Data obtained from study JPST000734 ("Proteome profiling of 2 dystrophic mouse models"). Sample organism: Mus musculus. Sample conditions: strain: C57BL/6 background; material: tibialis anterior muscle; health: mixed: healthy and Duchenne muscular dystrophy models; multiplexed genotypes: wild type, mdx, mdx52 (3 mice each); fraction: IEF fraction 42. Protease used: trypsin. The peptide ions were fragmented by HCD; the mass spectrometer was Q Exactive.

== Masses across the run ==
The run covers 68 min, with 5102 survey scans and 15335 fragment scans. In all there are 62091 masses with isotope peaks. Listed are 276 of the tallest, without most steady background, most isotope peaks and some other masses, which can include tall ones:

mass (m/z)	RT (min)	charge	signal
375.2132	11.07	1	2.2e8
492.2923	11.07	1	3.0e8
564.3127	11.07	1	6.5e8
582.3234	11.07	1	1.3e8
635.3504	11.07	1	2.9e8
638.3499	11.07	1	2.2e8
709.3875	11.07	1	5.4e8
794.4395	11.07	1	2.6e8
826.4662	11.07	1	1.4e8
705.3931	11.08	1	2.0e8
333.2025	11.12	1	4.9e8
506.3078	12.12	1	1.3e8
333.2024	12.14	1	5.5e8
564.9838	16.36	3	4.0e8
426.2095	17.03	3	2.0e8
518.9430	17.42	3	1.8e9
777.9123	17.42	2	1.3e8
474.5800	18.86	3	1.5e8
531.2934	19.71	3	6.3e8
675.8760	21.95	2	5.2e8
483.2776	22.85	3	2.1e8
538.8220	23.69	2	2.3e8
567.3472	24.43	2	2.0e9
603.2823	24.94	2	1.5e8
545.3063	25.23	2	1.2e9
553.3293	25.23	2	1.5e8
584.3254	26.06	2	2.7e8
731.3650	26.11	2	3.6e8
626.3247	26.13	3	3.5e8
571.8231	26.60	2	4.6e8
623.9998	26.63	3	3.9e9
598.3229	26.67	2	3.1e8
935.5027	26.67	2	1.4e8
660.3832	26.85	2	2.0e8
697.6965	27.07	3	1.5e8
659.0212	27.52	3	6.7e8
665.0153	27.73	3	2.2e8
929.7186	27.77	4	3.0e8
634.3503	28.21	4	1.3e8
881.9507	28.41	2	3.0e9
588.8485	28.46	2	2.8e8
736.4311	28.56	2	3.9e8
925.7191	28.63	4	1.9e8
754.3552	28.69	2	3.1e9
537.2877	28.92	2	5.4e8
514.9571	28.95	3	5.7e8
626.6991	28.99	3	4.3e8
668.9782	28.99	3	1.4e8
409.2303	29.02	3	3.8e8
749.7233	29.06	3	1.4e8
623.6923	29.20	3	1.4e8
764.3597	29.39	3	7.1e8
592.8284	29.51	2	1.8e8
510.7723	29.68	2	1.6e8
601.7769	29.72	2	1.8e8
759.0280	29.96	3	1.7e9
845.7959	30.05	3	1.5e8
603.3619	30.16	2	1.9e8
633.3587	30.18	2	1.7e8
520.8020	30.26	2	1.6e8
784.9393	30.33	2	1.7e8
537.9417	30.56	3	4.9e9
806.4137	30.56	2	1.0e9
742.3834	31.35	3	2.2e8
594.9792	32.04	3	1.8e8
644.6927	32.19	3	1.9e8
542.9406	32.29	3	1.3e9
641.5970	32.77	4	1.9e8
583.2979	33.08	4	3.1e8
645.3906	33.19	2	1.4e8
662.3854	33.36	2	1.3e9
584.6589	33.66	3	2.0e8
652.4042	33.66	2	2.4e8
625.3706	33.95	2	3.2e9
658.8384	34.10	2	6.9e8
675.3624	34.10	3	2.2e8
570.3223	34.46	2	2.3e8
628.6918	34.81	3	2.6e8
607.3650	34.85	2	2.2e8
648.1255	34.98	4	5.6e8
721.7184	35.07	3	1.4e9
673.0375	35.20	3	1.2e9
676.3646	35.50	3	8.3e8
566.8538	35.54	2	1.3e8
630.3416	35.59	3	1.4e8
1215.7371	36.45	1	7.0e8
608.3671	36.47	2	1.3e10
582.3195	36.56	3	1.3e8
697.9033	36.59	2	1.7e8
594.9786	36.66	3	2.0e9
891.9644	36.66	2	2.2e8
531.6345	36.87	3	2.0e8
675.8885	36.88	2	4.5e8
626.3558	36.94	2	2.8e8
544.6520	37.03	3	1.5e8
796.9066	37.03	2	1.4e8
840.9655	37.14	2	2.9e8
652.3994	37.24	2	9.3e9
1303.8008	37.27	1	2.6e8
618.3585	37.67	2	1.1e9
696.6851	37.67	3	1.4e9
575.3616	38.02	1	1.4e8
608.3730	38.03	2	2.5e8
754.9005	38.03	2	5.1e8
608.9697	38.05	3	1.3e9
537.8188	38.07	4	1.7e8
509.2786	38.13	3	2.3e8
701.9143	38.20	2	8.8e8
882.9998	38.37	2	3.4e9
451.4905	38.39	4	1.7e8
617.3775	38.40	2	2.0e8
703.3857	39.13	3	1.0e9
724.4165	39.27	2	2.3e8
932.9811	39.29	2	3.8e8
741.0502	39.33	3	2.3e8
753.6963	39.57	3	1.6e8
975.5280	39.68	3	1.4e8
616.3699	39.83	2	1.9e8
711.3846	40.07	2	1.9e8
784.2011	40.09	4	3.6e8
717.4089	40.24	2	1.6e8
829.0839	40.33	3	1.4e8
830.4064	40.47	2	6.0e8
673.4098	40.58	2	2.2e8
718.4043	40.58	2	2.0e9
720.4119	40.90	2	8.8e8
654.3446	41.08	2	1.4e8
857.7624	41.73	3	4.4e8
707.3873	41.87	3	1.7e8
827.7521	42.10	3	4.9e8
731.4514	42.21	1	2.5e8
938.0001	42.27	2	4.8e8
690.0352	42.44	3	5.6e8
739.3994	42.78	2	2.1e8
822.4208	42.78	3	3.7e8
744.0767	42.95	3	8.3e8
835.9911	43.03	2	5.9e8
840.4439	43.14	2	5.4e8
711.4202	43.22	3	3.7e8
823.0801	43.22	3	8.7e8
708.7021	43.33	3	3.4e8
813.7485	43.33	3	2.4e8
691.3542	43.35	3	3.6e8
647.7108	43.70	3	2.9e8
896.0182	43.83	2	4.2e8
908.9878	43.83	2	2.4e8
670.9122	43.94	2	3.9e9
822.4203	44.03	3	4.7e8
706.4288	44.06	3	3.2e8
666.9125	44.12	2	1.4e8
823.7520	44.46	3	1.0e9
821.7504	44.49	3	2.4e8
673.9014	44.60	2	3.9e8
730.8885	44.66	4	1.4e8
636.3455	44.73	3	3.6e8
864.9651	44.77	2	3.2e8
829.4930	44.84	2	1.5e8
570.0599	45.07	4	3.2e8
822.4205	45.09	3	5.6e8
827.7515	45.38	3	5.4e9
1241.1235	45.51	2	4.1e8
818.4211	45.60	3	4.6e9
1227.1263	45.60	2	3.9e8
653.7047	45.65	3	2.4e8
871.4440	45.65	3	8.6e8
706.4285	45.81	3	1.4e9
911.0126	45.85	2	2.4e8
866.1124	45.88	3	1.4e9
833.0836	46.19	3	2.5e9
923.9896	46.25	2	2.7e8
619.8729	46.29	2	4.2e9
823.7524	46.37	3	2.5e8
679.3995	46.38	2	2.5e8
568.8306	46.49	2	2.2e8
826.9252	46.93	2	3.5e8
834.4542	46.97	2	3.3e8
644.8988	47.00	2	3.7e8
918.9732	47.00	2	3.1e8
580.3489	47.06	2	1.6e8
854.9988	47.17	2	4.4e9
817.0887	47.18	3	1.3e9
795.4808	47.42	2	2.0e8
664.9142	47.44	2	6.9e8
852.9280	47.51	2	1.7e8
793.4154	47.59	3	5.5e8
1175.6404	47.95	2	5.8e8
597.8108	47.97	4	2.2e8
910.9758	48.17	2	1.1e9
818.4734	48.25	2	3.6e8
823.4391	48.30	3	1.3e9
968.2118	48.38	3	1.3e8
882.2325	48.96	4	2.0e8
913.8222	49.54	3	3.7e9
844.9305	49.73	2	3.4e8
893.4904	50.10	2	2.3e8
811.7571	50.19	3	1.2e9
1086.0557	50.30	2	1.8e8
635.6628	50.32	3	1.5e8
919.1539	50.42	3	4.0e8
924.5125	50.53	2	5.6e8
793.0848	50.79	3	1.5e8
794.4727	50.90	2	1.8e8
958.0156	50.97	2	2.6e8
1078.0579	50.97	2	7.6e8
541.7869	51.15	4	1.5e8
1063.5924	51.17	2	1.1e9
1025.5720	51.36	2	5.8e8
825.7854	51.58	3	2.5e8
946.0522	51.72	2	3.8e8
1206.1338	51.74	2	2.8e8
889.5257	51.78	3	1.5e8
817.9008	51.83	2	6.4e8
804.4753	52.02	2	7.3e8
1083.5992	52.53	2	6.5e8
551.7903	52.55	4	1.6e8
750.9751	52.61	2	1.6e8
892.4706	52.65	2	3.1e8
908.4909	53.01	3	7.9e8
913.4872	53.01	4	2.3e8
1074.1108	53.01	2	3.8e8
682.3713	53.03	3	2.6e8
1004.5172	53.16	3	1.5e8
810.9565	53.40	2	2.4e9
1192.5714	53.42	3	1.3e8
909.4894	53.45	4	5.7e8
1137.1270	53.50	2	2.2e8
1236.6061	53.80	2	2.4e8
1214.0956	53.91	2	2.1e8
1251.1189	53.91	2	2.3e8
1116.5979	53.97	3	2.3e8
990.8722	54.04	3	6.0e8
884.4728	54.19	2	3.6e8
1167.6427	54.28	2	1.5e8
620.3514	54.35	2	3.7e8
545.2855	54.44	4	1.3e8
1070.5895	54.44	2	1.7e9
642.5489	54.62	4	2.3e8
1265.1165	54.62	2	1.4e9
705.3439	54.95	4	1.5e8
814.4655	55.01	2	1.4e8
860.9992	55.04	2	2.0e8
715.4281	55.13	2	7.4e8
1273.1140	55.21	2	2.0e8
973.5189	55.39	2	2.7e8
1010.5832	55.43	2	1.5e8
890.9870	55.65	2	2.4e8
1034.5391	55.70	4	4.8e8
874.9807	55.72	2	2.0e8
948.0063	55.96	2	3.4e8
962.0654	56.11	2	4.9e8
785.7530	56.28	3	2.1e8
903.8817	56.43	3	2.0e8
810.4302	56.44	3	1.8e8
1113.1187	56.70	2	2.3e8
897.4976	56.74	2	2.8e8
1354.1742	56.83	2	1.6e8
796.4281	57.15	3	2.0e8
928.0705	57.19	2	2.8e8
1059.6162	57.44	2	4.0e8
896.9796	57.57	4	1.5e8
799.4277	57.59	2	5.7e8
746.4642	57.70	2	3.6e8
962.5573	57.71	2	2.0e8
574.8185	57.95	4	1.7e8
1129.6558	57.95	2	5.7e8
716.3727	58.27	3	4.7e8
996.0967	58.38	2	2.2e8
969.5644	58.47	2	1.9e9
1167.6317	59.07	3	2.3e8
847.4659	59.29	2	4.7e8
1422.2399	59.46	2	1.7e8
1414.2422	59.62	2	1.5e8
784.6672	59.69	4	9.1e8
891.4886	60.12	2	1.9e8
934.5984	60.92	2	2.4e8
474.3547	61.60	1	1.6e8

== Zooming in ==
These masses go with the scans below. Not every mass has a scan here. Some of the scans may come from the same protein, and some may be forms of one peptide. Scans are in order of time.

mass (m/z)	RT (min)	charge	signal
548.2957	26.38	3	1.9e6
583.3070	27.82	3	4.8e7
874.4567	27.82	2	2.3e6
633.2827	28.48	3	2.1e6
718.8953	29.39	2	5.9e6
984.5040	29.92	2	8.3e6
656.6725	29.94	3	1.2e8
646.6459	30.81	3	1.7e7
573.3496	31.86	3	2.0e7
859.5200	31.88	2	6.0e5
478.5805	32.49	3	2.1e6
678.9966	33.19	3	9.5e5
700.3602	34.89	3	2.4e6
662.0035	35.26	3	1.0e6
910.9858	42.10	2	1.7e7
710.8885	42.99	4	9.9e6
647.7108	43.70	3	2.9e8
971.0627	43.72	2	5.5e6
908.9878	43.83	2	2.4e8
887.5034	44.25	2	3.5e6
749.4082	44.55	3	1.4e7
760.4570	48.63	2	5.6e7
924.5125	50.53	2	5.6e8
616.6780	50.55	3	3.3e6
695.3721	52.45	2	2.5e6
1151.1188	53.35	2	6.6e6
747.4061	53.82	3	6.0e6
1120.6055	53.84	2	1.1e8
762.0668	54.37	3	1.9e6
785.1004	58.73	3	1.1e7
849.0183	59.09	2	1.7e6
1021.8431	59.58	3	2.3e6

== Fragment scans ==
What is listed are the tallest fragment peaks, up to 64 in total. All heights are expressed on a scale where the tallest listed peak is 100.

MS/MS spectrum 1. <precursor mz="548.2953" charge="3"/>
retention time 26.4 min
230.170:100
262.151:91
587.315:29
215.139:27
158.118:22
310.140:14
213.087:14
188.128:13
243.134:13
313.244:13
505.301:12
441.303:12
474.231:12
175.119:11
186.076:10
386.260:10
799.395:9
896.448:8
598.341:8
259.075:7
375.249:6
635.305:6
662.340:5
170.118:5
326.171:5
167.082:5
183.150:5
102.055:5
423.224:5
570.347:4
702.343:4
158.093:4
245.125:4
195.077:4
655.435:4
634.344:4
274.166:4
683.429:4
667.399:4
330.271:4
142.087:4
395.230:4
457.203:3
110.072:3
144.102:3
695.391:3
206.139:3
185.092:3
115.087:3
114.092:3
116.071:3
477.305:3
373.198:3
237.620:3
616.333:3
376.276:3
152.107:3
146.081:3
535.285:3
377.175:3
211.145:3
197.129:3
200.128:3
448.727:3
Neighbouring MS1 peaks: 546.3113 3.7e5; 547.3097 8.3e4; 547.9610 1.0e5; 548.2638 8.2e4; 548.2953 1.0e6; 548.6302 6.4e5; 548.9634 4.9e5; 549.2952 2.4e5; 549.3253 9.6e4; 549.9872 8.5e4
Match: LEM(ox)K(tmt)PPDIPDSR, 99%
Protein: Titin (Ttn, A2ASS6)
Explained peaks:
175.119  y1+
262.151  y2+
377.175  y3+
474.231  y4+
237.620  y4++
587.315  y5+
702.343  y6+
799.395  y7+
896.448  y8+
448.727  y8++
243.134  b2+
158.093  y1-NH3+
245.125  y2-NH3+
457.203  y4-NH3+
326.171  b3-CH4SO+
683.429  b4-CH4SO+
215.139  a2+
310.140  internal PPD
423.224  internal PPDI
616.333  internal EM(ox)K(tmt)-H2O
634.344  internal EM(ox)K(tmt)
635.305  internal PPDIPD
667.399  internal K(tmt)PPD
102.055  imm E
230.170  intact tag

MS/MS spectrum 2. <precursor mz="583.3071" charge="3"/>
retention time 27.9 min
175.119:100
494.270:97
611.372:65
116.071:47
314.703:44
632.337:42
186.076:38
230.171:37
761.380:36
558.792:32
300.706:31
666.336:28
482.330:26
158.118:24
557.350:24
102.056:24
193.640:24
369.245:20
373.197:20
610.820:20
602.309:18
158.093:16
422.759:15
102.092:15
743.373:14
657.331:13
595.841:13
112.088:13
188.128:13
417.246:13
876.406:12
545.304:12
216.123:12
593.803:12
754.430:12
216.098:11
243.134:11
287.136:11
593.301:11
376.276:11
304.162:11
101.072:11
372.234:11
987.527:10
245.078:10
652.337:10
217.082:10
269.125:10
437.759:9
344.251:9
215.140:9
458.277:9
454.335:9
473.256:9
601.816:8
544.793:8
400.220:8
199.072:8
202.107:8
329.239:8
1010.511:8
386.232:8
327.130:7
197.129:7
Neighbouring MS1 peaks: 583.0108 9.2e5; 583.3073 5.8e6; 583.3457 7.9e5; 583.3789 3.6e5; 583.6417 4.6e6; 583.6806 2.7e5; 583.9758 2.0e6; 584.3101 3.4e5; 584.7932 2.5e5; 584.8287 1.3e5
Match: (tmt)-RLEE(me)TDESQLER, 90%
Protein: Titin (Ttn, A2ASS6)
Explained peaks:
175.119  y1+
304.162  y2+
417.246  y3+
545.304  y4+
632.337  y5+
761.380  y6+
876.406  y7+
193.640  b1++
314.703  b3++
386.232  b4++
987.527  b6+
494.270  b6++
558.792  b7++
602.309  b8++
666.336  b9++
158.093  y1-NH3+
287.136  y2-NH3+
400.220  y3-NH3+
743.373  y6-H2O+
482.330  b2-NH3+
611.372  b3-NH3+
754.430  b4-NH3+
593.301  b8-H2O++
657.331  b9-H2O++
199.072  internal TD-H2O
215.140  internal LE-CO
216.098  internal SQ
217.082  internal TD
243.134  internal LE
245.078  internal DE
101.072  imm Q
102.056  imm E
112.088  imm R-NH3
230.171  intact tag
593.803  b8-H2O++ iso1

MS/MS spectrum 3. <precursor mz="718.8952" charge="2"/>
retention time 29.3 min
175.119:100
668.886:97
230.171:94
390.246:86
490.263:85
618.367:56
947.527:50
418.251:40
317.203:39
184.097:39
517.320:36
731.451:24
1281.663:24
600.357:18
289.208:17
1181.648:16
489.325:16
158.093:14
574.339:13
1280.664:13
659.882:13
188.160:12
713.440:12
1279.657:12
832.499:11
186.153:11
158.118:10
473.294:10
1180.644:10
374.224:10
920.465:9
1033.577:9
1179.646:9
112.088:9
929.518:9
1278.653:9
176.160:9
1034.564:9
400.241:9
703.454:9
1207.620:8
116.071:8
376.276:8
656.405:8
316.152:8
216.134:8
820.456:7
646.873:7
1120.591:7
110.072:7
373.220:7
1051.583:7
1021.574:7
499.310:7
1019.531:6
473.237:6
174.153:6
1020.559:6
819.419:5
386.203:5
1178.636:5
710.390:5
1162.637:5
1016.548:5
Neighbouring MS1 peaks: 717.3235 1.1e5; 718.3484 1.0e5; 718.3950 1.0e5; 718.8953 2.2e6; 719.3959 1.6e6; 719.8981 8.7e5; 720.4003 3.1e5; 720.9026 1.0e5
Match: (tmt)-STVTITDSK(succ)R, 90%
Protein: Titin (Ttn, A2ASS6)
Explained peaks:
175.119  y1+
490.263  y3+
819.419  y6+
920.465  y7+
1019.531  y8+
1120.591  y9+
317.203  b1+
418.251  b2+
517.320  b3+
618.367  b4+
731.451  b5+
832.499  b6+
947.527  b7+
1034.564  b8+
158.093  y1-NH3+
386.203  y2-NH3+
473.237  y3-NH3+
400.241  b2-H2O+
499.310  b3-H2O+
600.357  b4-H2O+
713.440  b5-H2O+
929.518  b7-H2O+
1016.548  b8-H2O+
289.208  a1+
489.325  a3+
703.454  a5+
316.152  internal SK(succ)
112.088  imm R-NH3
230.171  intact tag

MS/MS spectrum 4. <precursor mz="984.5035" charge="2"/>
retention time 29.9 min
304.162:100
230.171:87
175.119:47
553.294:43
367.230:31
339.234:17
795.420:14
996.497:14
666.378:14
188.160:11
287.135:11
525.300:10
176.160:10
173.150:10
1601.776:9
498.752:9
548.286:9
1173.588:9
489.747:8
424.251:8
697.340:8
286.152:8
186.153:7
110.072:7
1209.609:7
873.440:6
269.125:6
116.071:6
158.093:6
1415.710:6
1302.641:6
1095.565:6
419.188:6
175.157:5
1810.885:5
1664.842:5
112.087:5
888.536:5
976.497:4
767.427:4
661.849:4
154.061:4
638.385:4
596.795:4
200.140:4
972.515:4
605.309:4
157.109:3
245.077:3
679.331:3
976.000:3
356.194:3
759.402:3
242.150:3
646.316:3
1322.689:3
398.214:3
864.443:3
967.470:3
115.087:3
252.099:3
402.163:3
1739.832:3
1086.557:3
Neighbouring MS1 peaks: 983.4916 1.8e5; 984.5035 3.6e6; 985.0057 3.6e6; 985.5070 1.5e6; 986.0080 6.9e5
Match: (tmt)-HGEIESNVNLQVDER, 99%
Protein: Titin (Ttn, A2ASS6)
Explained peaks:
175.119  y1+
304.162  y2+
419.188  y3+
646.316  y5+
759.402  y6+
873.440  y7+
972.515  y8+
1086.557  y9+
1173.588  y10+
1302.641  y11+
1415.710  y12+
1601.776  y14+
367.230  b1+
424.251  b2+
553.294  b3+
666.378  b4+
795.420  b5+
996.497  b7+
498.752  b7++
1095.565  b8+
548.286  b8++
1209.609  b9+
605.309  b9++
1322.689  b10+
661.849  b10++
1664.842  b13+
157.109  y1-H2O+
158.093  y1-NH3+
286.152  y2-H2O+
287.135  y2-NH3+
402.163  y3-NH3+
864.443  b6-H2O+
489.747  b7-H2O++
596.795  b9-NH3++
339.234  a1+
525.300  a3+
638.385  a4+
767.427  a5+
976.000  p-NH3++
242.150  internal LQ
245.077  internal DE
356.194  internal NLQ
110.072  imm H
112.087  imm R-NH3
230.171  intact tag
976.497  p-NH3++ iso1

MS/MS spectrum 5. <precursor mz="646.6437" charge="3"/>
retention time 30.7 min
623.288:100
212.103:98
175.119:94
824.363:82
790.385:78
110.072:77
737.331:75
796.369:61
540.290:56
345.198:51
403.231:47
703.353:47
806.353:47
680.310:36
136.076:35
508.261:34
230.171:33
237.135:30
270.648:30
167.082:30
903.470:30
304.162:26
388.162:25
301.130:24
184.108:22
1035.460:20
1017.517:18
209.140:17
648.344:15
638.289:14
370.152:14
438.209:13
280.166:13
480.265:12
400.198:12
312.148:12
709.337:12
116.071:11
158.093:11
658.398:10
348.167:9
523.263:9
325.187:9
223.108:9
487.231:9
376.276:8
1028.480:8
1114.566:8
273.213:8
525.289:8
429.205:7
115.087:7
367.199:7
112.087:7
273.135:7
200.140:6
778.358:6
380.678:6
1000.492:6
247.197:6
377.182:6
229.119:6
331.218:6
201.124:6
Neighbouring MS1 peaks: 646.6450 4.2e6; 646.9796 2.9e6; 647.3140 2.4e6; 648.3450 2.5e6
Match: (tmt)-DYDGGSPNLSYHVER, 99%
Protein: Titin (Ttn, A2ASS6)
Explained peaks:
175.119  y1+
304.162  y2+
403.231  y3+
540.290  y4+
270.648  y4++
703.353  y5+
790.385  y6+
903.470  y7+
1017.517  y8+
1114.566  y9+
345.198  b1+
508.261  b2+
623.288  b3+
680.310  b4+
737.331  b5+
824.363  b6+
1035.460  b8+
158.093  y1-NH3+
523.263  y4-NH3+
1000.492  y8-NH3+
806.353  b6-H2O+
480.265  a2+
709.337  a5+
796.369  a6+
184.108  internal PN-CO
201.124  internal LS
209.140  internal HV-CO
212.103  internal PN
229.119  internal VE
237.135  internal HV
273.135  internal YH-CO
301.130  internal YH
325.187  internal PNL
370.152  internal SYH-H2O
388.162  internal SYH
400.198  internal YHV
487.231  internal SYHV
110.072  imm H
112.087  imm R-NH3
136.076  imm Y
230.171  intact tag

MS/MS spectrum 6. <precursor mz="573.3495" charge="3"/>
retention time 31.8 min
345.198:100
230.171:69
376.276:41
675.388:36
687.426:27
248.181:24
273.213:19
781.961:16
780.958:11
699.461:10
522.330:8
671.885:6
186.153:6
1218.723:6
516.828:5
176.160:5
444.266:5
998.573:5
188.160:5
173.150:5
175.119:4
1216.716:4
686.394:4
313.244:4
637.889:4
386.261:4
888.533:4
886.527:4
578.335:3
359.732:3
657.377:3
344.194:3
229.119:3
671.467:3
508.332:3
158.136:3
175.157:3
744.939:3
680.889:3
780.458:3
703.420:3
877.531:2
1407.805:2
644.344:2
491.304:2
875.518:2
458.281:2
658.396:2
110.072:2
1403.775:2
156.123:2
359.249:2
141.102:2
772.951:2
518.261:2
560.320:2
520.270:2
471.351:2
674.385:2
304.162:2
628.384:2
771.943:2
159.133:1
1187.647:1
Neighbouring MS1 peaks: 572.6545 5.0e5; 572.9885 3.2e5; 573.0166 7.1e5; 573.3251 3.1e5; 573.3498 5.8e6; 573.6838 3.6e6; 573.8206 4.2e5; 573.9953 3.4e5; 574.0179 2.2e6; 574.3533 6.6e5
Match: (tmt)-N(deam)VEIK(tmt)PSDK(tmt), 99%
Protein: Titin (Ttn, A2ASS6)
Explained peaks:
376.276  y1+
491.304  y2+
578.335  y3+
675.388  y4+
516.828  y5++
637.889  y7++
687.426  y8++
345.198  b1+
444.266  b2+
686.394  b4+
522.330  b5++
671.885  b8++
359.249  y1-NH3+
560.320  y3-H2O+
657.377  y4-H2O+
658.396  a4+
229.119  internal VE
471.351  internal IK(tmt)
699.461  internal VEIK(tmt)
230.171  intact tag

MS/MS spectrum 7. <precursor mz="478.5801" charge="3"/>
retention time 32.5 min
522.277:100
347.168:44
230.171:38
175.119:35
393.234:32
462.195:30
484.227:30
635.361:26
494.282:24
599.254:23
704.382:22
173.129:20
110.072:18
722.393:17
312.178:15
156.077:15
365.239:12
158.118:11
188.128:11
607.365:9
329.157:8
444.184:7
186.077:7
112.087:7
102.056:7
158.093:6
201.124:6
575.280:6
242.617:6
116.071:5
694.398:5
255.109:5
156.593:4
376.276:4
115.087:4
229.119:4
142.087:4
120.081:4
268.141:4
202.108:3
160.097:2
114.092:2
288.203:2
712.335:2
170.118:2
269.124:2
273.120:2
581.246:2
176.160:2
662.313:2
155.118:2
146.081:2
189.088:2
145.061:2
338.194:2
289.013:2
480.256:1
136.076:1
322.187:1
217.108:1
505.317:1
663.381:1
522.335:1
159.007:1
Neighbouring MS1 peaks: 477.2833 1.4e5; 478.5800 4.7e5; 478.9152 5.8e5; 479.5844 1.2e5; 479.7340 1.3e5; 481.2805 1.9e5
Match: (tmt)-YEISIDGDRH, 99%
Protein: Titin (Ttn, A2ASS6)
Explained peaks:
156.077  y1+
312.178  y2+
156.593  y2++
484.227  y4+
242.617  y4++
599.254  y5+
712.335  y6+
393.234  b1+
522.277  b2+
635.361  b3+
722.393  b4+
581.246  y5-H2O+
704.382  b4-H2O+
365.239  a1+
494.282  a2+
607.365  a3+
694.398  a4+
173.129  internal IS-CO
201.124  internal IS
229.119  internal ID
329.157  internal GDR
444.184  internal DGDR
102.056  imm E
110.072  imm H
112.087  imm R-NH3
136.076  imm Y
230.171  intact tag

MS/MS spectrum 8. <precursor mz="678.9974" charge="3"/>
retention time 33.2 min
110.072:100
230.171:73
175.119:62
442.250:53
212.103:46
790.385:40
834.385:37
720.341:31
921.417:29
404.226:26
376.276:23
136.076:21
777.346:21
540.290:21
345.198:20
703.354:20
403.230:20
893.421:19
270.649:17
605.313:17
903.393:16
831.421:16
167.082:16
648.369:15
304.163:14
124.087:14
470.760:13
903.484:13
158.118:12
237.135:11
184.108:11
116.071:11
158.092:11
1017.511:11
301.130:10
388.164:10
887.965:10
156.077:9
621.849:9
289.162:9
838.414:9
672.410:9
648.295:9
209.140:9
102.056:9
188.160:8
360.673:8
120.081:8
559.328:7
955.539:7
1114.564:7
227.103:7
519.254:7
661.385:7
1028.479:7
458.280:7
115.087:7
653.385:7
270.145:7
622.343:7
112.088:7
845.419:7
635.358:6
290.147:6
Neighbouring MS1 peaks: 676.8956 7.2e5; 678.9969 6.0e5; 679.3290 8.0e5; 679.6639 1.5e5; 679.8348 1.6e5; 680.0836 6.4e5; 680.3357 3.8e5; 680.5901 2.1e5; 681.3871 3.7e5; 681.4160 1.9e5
Relative to scan 5, the neutral mass is about 97.06 Da heavier. Shared peaks include that scan's y2+, y3+, y4+, y4++, y5+, y6+, y8+ and y9+. Moved by the same mass: scan 5's b1+ to 442.250 (b2+ here), b2+ to 605.313 (b3+ here), b3+ to 720.341 (b4+ here), b5+ to 834.385 (b6+ here), b6+ to 921.417 (b7+ here).
Match: (tmt)-PDYDGGSPNLSYHVER, 99%
Protein: Titin (Ttn, A2ASS6)
Explained peaks:
175.119  y1+
304.163  y2+
403.230  y3+
540.290  y4+
270.649  y4++
703.354  y5+
790.385  y6+
1017.511  y8+
1114.564  y9+
442.250  b2+
605.313  b3+
720.341  b4+
834.385  b6+
921.417  b7+
158.092  y1-NH3+
893.421  a7+
184.108  internal PN-CO
209.140  internal HV-CO
212.103  internal PN
237.135  internal HV
301.130  internal YH
388.164  internal SYH
102.056  imm E
110.072  imm H
112.088  imm R-NH3
136.076  imm Y
230.171  intact tag

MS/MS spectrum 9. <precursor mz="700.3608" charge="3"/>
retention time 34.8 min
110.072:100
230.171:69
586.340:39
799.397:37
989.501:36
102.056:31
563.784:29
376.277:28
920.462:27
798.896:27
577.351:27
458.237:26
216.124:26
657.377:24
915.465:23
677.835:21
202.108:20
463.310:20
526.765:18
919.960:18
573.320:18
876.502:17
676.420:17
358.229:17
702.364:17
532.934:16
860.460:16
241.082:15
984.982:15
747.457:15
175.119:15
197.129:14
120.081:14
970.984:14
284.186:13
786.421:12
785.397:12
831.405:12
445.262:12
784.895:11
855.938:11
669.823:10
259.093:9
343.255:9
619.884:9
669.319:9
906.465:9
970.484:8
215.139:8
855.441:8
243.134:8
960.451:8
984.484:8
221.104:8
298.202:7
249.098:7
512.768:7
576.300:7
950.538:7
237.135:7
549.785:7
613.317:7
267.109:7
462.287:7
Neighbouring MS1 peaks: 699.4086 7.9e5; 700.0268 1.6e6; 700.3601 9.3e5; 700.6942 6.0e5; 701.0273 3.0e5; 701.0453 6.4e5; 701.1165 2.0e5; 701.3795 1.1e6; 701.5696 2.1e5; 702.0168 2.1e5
Match: (tmt)-QSQEEETHRLEIEEL, 90%
Protein: Titin (Ttn, A2ASS6)
Explained peaks:
358.229  b1+
445.262  b2+
573.320  b3+
702.364  b4+
831.405  b5+
960.451  b6+
677.835  b9++
798.896  b11++
855.441  b12++
919.960  b13++
984.484  b14++
243.134  y2-H2O+
669.319  b9-NH3++
102.056  imm E
110.072  imm H
230.171  intact tag
669.823  b9-NH3++ iso1
799.397  b11++ iso1
855.938  b12++ iso1
920.462  b13++ iso1
984.982  b14++ iso1

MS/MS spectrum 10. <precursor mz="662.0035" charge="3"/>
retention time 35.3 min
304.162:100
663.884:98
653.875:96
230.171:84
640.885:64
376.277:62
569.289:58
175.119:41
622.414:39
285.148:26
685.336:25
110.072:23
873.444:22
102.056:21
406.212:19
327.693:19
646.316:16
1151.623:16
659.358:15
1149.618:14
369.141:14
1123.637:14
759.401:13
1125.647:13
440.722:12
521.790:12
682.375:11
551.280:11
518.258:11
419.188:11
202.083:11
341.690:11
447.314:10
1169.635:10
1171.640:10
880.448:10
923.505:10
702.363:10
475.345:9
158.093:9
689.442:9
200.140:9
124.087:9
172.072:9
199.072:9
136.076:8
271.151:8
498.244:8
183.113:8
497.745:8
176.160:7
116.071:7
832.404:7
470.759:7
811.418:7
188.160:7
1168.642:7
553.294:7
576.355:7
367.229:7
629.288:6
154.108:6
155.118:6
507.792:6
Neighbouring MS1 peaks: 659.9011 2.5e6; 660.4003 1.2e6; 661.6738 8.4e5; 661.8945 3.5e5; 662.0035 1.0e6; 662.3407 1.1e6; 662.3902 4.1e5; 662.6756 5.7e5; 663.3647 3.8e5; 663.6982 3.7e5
Match: (tmt)-H(ox)GEIESNVNLQVDER, 45%
Protein: Titin (Ttn, A2ASS6), if the peptide is right
Explained peaks:
175.119  y1+
304.162  y2+
419.188  y3+
518.258  y4+
646.316  y5+
759.401  y6+
873.444  y7+
569.289  b3+
285.148  b3++
682.375  b4+
341.690  b4++
811.418  b5+
406.212  b5++
158.093  y1-NH3+
629.288  y5-NH3+
551.280  b3-H2O+
440.722  b6-H2O++
497.745  b7-H2O++
832.404  b13-NH3++
102.056  imm E
110.072  imm H
230.171  intact tag
498.244  b7-H2O++ iso1

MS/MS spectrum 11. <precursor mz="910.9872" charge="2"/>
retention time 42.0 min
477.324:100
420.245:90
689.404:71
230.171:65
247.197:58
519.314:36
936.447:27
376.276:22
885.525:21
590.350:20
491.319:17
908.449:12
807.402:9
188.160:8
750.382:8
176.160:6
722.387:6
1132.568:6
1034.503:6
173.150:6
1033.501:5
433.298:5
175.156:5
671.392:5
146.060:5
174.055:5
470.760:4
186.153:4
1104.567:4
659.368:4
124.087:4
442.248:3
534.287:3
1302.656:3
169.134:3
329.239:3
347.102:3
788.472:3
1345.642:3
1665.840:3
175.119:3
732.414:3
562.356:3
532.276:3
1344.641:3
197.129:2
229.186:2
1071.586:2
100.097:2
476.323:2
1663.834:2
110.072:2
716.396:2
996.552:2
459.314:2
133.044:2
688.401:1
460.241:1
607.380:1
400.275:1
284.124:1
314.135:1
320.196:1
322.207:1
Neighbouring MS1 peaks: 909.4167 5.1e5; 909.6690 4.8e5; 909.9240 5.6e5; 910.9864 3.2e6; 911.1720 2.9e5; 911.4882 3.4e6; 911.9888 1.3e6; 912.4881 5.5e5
Match: (tmt)-W(kyn)VAC(cam)GEPVPDTK(tmt), 90%
Protein: Titin (Ttn, A2ASS6)
Explained peaks:
376.276  y1+
477.324  y2+
689.404  y4+
788.472  y5+
885.525  y6+
1071.586  y8+
1302.656  y10+
420.245  b1+
519.314  b2+
590.350  b3+
750.382  b4+
807.402  b5+
936.447  b6+
1033.501  b7+
1132.568  b8+
1344.641  b10+
459.314  y2-H2O+
671.392  y4-H2O+
996.552  y7-H2O+
491.319  a2+
562.356  a3+
722.387  a4+
908.449  a6+
1104.567  a8+
169.134  internal PV-CO
197.129  internal PV
284.124  internal GEP
314.135  internal PDT
347.102  internal C(cam)GE
133.044  imm C(cam)
230.171  intact tag
1034.503  b7+ iso1
1345.642  b10+ iso1

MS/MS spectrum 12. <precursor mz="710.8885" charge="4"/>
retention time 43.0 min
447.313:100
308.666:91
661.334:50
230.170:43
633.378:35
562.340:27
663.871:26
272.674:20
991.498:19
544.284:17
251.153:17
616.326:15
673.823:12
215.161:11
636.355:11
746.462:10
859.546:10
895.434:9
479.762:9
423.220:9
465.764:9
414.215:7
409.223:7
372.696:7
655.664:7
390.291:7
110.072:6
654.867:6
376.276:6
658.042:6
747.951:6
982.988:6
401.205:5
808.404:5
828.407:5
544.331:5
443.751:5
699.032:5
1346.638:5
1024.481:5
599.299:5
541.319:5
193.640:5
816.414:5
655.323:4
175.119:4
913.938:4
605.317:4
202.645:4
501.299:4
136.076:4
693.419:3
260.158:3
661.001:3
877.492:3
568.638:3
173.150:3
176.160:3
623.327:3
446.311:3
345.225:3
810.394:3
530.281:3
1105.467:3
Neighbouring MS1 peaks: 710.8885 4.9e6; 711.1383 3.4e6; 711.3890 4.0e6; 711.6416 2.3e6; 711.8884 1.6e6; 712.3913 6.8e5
Match: not identified

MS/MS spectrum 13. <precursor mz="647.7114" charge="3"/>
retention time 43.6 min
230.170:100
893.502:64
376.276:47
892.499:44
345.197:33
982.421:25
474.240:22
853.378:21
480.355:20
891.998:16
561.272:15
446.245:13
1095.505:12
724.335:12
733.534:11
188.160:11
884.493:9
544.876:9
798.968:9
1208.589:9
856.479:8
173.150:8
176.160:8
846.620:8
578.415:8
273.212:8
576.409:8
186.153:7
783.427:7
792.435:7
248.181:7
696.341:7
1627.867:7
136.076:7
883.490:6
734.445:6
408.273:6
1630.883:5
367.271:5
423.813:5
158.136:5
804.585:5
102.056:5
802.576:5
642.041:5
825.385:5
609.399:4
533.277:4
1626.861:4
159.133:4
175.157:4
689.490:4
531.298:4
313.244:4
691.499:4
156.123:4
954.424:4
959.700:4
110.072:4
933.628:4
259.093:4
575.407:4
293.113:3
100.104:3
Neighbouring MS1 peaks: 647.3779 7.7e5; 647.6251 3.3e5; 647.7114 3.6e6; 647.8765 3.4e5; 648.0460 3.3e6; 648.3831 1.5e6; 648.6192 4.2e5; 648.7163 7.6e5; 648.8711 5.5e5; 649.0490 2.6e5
Match: (tmt)-DESYEELLK(tmt)K(tmt), 99%
Protein: Titin (Ttn, A2ASS6)
Explained peaks:
376.276  y1+
733.534  y2+
367.271  y2++
846.620  y3+
423.813  y3++
959.700  y4+
480.355  y4++
544.876  y5++
609.399  y6++
734.445  y8++
798.968  y9++
345.197  b1+
474.240  b2+
561.272  b3+
724.335  b4+
853.378  b5+
982.421  b6+
1095.505  b7+
1208.589  b8+
783.427  b9++
446.245  a2+
533.277  a3+
696.341  a4+
825.385  a5+
954.424  a6+
642.041  p-NH3+++
259.093  internal EE
293.113  internal YE
102.056  imm E
136.076  imm Y
230.170  intact tag

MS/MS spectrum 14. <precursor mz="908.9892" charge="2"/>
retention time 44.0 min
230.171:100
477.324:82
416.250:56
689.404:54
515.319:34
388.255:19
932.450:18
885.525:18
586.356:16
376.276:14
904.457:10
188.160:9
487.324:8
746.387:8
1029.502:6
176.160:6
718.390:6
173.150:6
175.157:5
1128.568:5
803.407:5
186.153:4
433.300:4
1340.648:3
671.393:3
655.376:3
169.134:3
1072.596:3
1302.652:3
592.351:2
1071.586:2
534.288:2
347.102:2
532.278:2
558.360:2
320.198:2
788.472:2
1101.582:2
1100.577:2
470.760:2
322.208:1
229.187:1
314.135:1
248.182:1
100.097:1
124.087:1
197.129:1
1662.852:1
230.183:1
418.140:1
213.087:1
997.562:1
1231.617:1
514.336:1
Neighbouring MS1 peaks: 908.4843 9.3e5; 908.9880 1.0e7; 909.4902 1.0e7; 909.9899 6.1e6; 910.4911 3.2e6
Against scan 11, the neutral mass is about 4.00 Da lighter. Recurring here: scan 11's y1+, y2+, y4+, y5+, y6+, y8+ and y10+. Moved by the same mass: that scan's b1+ to 416.250, b2+ to 515.319, b3+ to 586.356, b4+ to 746.387, b5+ to 803.407.
Match: (tmt)-WVAC(cam)GEPVPDTK(tmt), 99%
Protein: Titin (Ttn, A2ASS6)
Explained peaks:
376.276  y1+
477.324  y2+
592.351  y3+
689.404  y4+
788.472  y5+
885.525  y6+
1071.586  y8+
1231.617  y9+
1302.652  y10+
416.250  b1+
515.319  b2+
586.356  b3+
746.387  b4+
803.407  b5+
932.450  b6+
1029.502  b7+
1128.568  b8+
1340.648  b10+
671.393  y4-H2O+
388.255  a1+
487.324  a2+
558.360  a3+
718.390  a4+
904.457  a6+
1100.577  a8+
169.134  internal PV-CO
197.129  internal PV
213.087  internal PD
314.135  internal PDT
347.102  internal C(cam)GE
418.140  internal AC(cam)GE
230.171  intact tag
1072.596  y8+ iso1
1101.582  a8+ iso1

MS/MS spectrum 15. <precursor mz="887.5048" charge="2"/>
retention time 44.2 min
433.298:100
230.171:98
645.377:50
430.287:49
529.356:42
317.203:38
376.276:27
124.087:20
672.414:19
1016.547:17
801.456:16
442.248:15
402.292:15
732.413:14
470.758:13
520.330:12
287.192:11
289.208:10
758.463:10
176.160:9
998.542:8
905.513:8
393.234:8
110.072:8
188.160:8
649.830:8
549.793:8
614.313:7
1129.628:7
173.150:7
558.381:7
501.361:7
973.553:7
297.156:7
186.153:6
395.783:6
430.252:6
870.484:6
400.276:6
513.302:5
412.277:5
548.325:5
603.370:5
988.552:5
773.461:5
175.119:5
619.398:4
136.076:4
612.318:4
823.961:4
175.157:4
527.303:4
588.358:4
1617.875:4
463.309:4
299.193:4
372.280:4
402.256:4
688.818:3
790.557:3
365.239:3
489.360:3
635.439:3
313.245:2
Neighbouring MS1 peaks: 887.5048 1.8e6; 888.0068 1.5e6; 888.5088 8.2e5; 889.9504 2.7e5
Match: (tmt)-SLVE(me)ESQLPDGK(tmt), 90%
Protein: Titin (Ttn, A2ASS6)
Explained peaks:
376.276  y1+
433.298  y2+
548.325  y3+
645.377  y4+
758.463  y5+
973.553  y7+
317.203  b1+
430.287  b2+
529.356  b3+
672.414  b4+
801.456  b5+
1016.547  b7+
1129.628  b8+
412.277  b2-H2O+
870.484  b6-H2O+
998.542  b7-H2O+
289.208  a1+
402.292  a2+
501.361  a3+
773.461  a5+
988.552  a7+
230.171  intact tag

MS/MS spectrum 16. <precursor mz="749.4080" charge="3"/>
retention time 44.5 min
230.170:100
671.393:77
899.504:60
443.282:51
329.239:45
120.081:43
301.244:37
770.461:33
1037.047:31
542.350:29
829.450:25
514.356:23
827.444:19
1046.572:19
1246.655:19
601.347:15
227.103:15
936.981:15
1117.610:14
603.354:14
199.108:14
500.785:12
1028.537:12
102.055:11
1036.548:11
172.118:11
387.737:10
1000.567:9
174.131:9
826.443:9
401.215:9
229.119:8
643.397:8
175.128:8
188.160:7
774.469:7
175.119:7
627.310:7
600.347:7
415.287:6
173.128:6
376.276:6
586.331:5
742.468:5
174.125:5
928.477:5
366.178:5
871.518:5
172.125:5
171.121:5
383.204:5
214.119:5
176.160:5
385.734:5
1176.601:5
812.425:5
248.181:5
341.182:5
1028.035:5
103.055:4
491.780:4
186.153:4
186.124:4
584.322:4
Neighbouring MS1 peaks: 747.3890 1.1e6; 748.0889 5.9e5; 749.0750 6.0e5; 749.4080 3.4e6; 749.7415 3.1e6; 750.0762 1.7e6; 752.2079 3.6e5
Match: (tmt)-VNVEVEFAEPEP(ox)ERK(tmt), 70%
Protein: Titin (Ttn, A2ASS6), if the peptide is right
Explained peaks:
376.276  y1+
774.469  y4+
387.737  y4++
1000.567  y6+
500.785  y6++
329.239  b1+
443.282  b2+
542.350  b3+
671.393  b4+
770.461  b5+
899.504  b6+
1046.572  b7+
1117.610  b8+
1246.655  b9+
491.780  y6-H2O++
301.244  a1+
415.287  a2+
514.356  a3+
643.397  a4+
742.468  a5+
186.124  internal NV-CO
199.108  internal EP-CO
214.119  internal NV
227.103  internal EP
229.119  internal VE
102.055  imm E
120.081  imm F
230.170  intact tag

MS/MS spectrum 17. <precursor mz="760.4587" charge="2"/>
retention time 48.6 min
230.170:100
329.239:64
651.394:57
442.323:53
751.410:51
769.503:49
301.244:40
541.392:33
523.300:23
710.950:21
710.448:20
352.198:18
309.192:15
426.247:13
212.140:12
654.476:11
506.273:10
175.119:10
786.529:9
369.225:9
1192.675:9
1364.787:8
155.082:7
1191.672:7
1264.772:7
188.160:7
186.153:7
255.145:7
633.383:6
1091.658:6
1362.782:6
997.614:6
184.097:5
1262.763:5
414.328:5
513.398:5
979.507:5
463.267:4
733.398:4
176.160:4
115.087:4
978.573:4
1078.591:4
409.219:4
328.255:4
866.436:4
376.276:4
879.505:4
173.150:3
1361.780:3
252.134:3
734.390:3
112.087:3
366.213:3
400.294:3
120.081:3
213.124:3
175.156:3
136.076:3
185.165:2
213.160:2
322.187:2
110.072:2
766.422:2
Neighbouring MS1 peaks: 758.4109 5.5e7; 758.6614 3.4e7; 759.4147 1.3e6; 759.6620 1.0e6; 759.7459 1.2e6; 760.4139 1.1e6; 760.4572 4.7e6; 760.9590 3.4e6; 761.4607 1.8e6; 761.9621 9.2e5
Match: (tmt)-VLVLDK(succ)PGPPR, 90%
Protein: Titin (Ttn, A2ASS6)
Explained peaks:
175.119  y1+
369.225  y3+
426.247  y4+
523.300  y5+
751.410  y6+
866.436  y7+
1078.591  y9+
1191.672  y10+
329.239  b1+
442.323  b2+
541.392  b3+
654.476  b4+
769.503  b5+
997.614  b6+
255.145  y2-NH3+
352.198  y3-NH3+
409.219  y4-NH3+
506.273  y5-NH3+
734.390  y6-NH3+
301.244  a1+
414.328  a2+
513.398  a3+
155.082  internal PG
185.165  internal LV-CO
213.160  internal LV
252.134  internal PGP
112.087  imm R-NH3
230.170  intact tag
1192.675  y10+ iso1

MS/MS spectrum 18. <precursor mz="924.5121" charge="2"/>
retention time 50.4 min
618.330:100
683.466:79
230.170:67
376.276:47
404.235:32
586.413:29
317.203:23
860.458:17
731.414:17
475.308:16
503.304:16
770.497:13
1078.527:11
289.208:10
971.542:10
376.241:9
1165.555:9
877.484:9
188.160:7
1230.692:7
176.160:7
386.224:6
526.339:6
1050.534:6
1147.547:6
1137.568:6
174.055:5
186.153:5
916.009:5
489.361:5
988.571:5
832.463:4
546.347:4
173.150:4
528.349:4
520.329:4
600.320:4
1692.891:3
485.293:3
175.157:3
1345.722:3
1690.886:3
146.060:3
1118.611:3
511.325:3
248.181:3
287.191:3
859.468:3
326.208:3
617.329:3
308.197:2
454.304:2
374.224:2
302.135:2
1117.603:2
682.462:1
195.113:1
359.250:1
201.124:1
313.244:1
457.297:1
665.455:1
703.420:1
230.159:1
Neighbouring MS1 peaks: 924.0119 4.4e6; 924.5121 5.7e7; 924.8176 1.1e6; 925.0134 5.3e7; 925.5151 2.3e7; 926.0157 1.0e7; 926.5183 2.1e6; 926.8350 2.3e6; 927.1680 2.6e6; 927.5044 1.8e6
Match: (tmt)-SSVDLEW(diox)SPPLK(tmt), 90%
Protein: Titin (Ttn, A2ASS6)
Explained peaks:
376.276  y1+
489.361  y2+
586.413  y3+
683.466  y4+
770.497  y5+
988.571  y6+
1117.603  y7+
1230.692  y8+
1345.722  y9+
317.203  b1+
404.235  b2+
503.304  b3+
618.330  b4+
731.414  b5+
860.458  b6+
1078.527  b7+
1165.555  b8+
359.250  y1-NH3+
665.455  y4-H2O+
971.542  y6-NH3+
386.224  b2-H2O+
485.293  b3-H2O+
600.320  b4-H2O+
1147.547  b8-H2O+
289.208  a1+
376.241  a2+
475.308  a3+
703.420  a5+
832.463  a6+
1050.534  a7+
1137.568  a8+
195.113  internal PP
302.135  internal SVD
308.197  internal PPL
230.170  intact tag
1118.611  y7+ iso1

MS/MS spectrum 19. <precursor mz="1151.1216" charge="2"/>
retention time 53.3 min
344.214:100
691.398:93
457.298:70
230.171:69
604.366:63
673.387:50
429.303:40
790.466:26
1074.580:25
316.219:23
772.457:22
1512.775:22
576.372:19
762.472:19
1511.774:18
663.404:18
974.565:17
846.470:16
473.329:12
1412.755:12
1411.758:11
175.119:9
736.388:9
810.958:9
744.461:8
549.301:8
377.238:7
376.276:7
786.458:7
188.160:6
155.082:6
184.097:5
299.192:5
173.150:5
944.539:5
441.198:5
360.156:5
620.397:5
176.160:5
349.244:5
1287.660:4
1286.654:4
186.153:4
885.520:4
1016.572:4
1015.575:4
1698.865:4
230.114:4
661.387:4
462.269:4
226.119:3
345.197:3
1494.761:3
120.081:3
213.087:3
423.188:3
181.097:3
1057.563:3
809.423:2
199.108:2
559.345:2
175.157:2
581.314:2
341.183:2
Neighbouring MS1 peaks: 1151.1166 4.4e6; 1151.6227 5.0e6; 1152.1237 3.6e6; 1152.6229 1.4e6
Match: (tmt)-NLFSVPGAPDK(succ)PTVSSVTR, 90%
Protein: Titin (Ttn, A2ASS6)
Explained peaks:
175.119  y1+
462.269  y4+
549.301  y5+
846.470  y8+
1074.580  y9+
1286.654  y11+
1511.774  y14+
344.214  b1+
457.298  b2+
604.366  b3+
691.398  b4+
790.466  b5+
944.539  b7+
1015.575  b8+
1057.563  y9-NH3+
673.387  b4-H2O+
772.457  b5-H2O+
316.219  a1+
429.303  a2+
576.372  a3+
663.404  a4+
762.472  a5+
155.082  internal PG
181.097  internal PT-H2O
199.108  internal PT
213.087  internal PD
226.119  internal PGA
341.183  internal SVPG
441.198  internal PDK(succ)
120.081  imm F
230.171  intact tag
1016.572  b8+ iso1
1287.660  y11+ iso1
1512.775  y14+ iso1

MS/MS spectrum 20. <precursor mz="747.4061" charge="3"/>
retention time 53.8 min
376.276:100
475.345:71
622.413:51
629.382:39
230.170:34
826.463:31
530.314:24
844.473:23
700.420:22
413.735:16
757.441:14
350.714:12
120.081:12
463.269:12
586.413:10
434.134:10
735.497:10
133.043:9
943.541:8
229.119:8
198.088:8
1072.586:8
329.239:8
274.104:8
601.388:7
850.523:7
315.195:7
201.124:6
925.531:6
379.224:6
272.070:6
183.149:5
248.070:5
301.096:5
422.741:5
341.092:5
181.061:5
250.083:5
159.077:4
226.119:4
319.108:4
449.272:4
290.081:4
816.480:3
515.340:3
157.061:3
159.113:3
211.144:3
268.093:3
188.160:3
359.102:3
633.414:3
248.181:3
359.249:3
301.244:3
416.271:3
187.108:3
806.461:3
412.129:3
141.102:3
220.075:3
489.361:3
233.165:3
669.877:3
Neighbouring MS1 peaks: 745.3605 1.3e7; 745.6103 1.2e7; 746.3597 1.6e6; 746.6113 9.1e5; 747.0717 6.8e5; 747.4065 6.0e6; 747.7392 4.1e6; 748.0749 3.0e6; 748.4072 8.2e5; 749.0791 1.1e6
Match: (tmt)-VSNVAGSVEC(cam)SADLFVK(tmt), 99%
Protein: Titin (Ttn, A2ASS6)
Explained peaks:
376.276  y1+
475.345  y2+
622.413  y3+
735.497  y4+
850.523  y5+
329.239  b1+
416.271  b2+
530.314  b3+
629.382  b4+
700.420  b5+
757.441  b6+
844.473  b7+
943.541  b8+
1072.586  b9+
359.249  y1-NH3+
826.463  b7-H2O+
925.531  b8-H2O+
301.244  a1+
601.388  a4+
816.480  a7+
159.077  internal SA
159.113  internal SV-CO
187.108  internal SV
201.124  internal VE-CO
220.075  internal C(cam)S-CO
229.119  internal VE
248.070  internal C(cam)S
272.070  internal EC(cam)-H2O
274.104  internal SAD
290.081  internal EC(cam)
301.096  internal C(cam)SA-H2O
319.108  internal C(cam)SA
434.134  internal C(cam)SAD
120.081  imm F
133.043  imm C(cam)
230.170  intact tag

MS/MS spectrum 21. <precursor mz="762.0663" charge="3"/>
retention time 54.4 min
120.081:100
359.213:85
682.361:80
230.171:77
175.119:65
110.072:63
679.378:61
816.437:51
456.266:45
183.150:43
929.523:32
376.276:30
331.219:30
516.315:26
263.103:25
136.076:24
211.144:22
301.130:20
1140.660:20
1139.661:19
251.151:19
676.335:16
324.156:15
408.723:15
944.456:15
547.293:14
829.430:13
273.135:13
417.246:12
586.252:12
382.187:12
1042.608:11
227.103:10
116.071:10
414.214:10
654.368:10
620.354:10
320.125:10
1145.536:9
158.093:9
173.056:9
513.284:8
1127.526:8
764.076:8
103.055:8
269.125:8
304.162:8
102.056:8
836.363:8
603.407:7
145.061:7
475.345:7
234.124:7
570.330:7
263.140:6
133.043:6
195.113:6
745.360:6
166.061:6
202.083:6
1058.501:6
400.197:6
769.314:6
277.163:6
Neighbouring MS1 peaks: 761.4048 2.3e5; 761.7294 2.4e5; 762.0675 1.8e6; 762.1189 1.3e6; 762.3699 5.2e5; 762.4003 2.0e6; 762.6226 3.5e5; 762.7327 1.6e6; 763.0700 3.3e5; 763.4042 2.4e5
Match: (tmt)-EPPEFDGGSPILHYVLER, 99%
Protein: Titin (Ttn, A2ASS6)
Explained peaks:
175.119  y1+
304.162  y2+
417.246  y3+
516.315  y4+
679.378  y5+
816.437  y6+
408.723  y6++
929.523  y7+
1042.608  y8+
1139.661  y9+
570.330  y9++
359.213  b1+
456.266  b2+
682.361  b4+
829.430  b5+
944.456  b6+
1058.501  b8+
1145.536  b9+
158.093  y1-NH3+
1127.526  b9-H2O+
331.219  a1+
654.368  a4+
145.061  internal GS
173.056  internal DG
183.150  internal PI-CO
195.113  internal PP
202.083  internal GGS
211.144  internal PI
227.103  internal PE
251.151  internal LH
263.103  internal FD
263.140  internal YV
273.135  internal HY-CO
301.130  internal HY
320.125  internal FDG
324.156  internal PPE
400.197  internal HYV
414.214  internal LHY
513.284  internal LHYV
586.252  internal PPEFD
102.056  imm E
110.072  imm H
120.081  imm F
136.076  imm Y
230.171  intact tag
1140.660  y9+ iso1

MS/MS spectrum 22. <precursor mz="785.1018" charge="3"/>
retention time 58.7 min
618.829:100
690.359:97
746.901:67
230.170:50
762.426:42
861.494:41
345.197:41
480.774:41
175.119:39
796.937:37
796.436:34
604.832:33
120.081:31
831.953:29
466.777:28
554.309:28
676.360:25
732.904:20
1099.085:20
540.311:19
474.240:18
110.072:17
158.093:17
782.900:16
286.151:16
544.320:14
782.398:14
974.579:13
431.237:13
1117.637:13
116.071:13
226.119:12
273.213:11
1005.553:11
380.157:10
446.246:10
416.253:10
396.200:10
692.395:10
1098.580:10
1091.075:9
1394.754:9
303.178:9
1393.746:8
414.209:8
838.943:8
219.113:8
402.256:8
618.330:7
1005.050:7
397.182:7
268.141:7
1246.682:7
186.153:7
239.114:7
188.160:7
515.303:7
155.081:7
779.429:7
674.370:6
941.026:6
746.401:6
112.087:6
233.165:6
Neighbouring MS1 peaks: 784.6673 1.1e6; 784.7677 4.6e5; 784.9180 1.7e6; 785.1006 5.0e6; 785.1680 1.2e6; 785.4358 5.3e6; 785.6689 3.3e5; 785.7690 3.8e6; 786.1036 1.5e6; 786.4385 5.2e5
Match: (tmt)-DEK(tmt)EFEE(me)LVAFIQQR, 90%
Protein: Titin (Ttn, A2ASS6)
Explained peaks:
175.119  y1+
303.178  y2+
431.237  y3+
544.320  y4+
762.426  y6+
861.494  y7+
974.579  y8+
1117.637  y9+
1246.682  y10+
1393.746  y11+
1005.050  y14++
345.197  b1+
474.240  b2+
416.253  b3++
480.774  b4++
554.309  b5++
618.829  b6++
690.359  b7++
746.901  b8++
796.436  b9++
831.953  b10++
158.093  y1-NH3+
286.151  y2-NH3+
414.209  y3-NH3+
446.246  a2+
779.429  p-NH3+++
219.113  internal AF
112.087  imm R-NH3
120.081  imm F
230.170  intact tag
796.937  b9++ iso1
1005.553  y14++ iso1
1394.754  y11+ iso1

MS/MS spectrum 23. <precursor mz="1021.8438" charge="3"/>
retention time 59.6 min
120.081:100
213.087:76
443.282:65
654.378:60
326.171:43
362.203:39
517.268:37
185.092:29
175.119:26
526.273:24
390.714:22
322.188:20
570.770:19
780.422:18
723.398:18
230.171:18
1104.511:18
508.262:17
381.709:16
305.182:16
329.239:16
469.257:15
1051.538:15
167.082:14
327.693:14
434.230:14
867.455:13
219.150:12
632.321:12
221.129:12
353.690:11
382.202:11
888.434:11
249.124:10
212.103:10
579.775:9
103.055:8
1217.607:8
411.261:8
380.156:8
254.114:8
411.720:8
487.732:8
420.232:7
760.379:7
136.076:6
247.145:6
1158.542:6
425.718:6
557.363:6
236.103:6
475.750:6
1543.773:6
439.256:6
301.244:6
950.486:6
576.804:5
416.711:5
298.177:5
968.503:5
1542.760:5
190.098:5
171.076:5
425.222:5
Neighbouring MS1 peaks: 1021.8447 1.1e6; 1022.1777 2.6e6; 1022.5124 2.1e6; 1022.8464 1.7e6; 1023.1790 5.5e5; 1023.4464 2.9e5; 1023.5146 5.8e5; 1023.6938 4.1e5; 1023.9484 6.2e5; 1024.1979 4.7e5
Match: unassigned

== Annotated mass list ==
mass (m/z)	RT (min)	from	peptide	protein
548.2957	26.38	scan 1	LEM(ox)K(tmt)PPDIPDSR	Ttn
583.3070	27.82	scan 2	(tmt)-RLEE(me)TDESQLER	Ttn
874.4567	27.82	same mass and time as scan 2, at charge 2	(tmt)-RLEE(me)TDESQLER	Ttn
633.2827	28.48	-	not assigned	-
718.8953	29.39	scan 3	(tmt)-STVTITDSK(succ)R	Ttn
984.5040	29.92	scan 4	(tmt)-HGEIESNVNLQVDER	Ttn
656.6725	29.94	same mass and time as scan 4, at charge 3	(tmt)-HGEIESNVNLQVDER	Ttn
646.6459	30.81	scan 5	(tmt)-DYDGGSPNLSYHVER	Ttn
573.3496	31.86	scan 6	(tmt)-N(deam)VEIK(tmt)PSDK(tmt)	Ttn
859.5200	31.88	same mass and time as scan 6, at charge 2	(tmt)-N(deam)VEIK(tmt)PSDK(tmt)	Ttn
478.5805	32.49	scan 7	(tmt)-YEISIDGDRH	Ttn
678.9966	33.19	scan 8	(tmt)-PDYDGGSPNLSYHVER	Ttn
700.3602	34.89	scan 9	(tmt)-QSQEEETHRLEIEEL	Ttn
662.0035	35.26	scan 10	(tmt)-H(ox)GEIESNVNLQVDER (only a guess)	Ttn, if the peptide is right
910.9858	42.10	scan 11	(tmt)-W(kyn)VAC(cam)GEPVPDTK(tmt)	Ttn
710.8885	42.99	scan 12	not assigned	-
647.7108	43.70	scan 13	(tmt)-DESYEELLK(tmt)K(tmt)	Ttn
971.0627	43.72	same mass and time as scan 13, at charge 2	(tmt)-DESYEELLK(tmt)K(tmt)	Ttn
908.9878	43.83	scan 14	(tmt)-WVAC(cam)GEPVPDTK(tmt)	Ttn
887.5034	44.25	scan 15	(tmt)-SLVE(me)ESQLPDGK(tmt)	Ttn
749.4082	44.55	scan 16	(tmt)-VNVEVEFAEPEP(ox)ERK(tmt) (uncertain)	Ttn, if the peptide is right
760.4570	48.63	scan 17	(tmt)-VLVLDK(succ)PGPPR	Ttn
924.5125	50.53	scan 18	(tmt)-SSVDLEW(diox)SPPLK(tmt)	Ttn
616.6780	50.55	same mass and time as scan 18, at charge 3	(tmt)-SSVDLEW(diox)SPPLK(tmt)	Ttn
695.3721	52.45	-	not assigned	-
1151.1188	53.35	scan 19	(tmt)-NLFSVPGAPDK(succ)PTVSSVTR	Ttn
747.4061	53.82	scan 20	(tmt)-VSNVAGSVEC(cam)SADLFVK(tmt)	Ttn
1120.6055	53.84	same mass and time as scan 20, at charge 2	(tmt)-VSNVAGSVEC(cam)SADLFVK(tmt)	Ttn
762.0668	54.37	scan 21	(tmt)-EPPEFDGGSPILHYVLER	Ttn
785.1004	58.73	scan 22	(tmt)-DEK(tmt)EFEE(me)LVAFIQQR	Ttn
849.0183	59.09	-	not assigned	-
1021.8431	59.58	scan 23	not assigned	-

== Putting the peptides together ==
- Scans 1, 2, 3, 4, 5, 6, 7, 8, 9, 11, 13, 14, 15, 17, 18, 19, 20, 21 and 22: 18 peptides of Titin (Ttn, A2ASS6). These scans cover residues 1448-1459, 1805-1816, 2030-2039, 2837-2845, 5168-5184, 9421-9435, 9503-9517, 9523-9537, 9591-9600, 9818-9829, 15423-15434, 15535-15544, 16290-16307, 18101-18119, 18224-18235, 19093-19103 and 19913-19928 of its 35213 residues. Scans 10 and 16 may belong here too.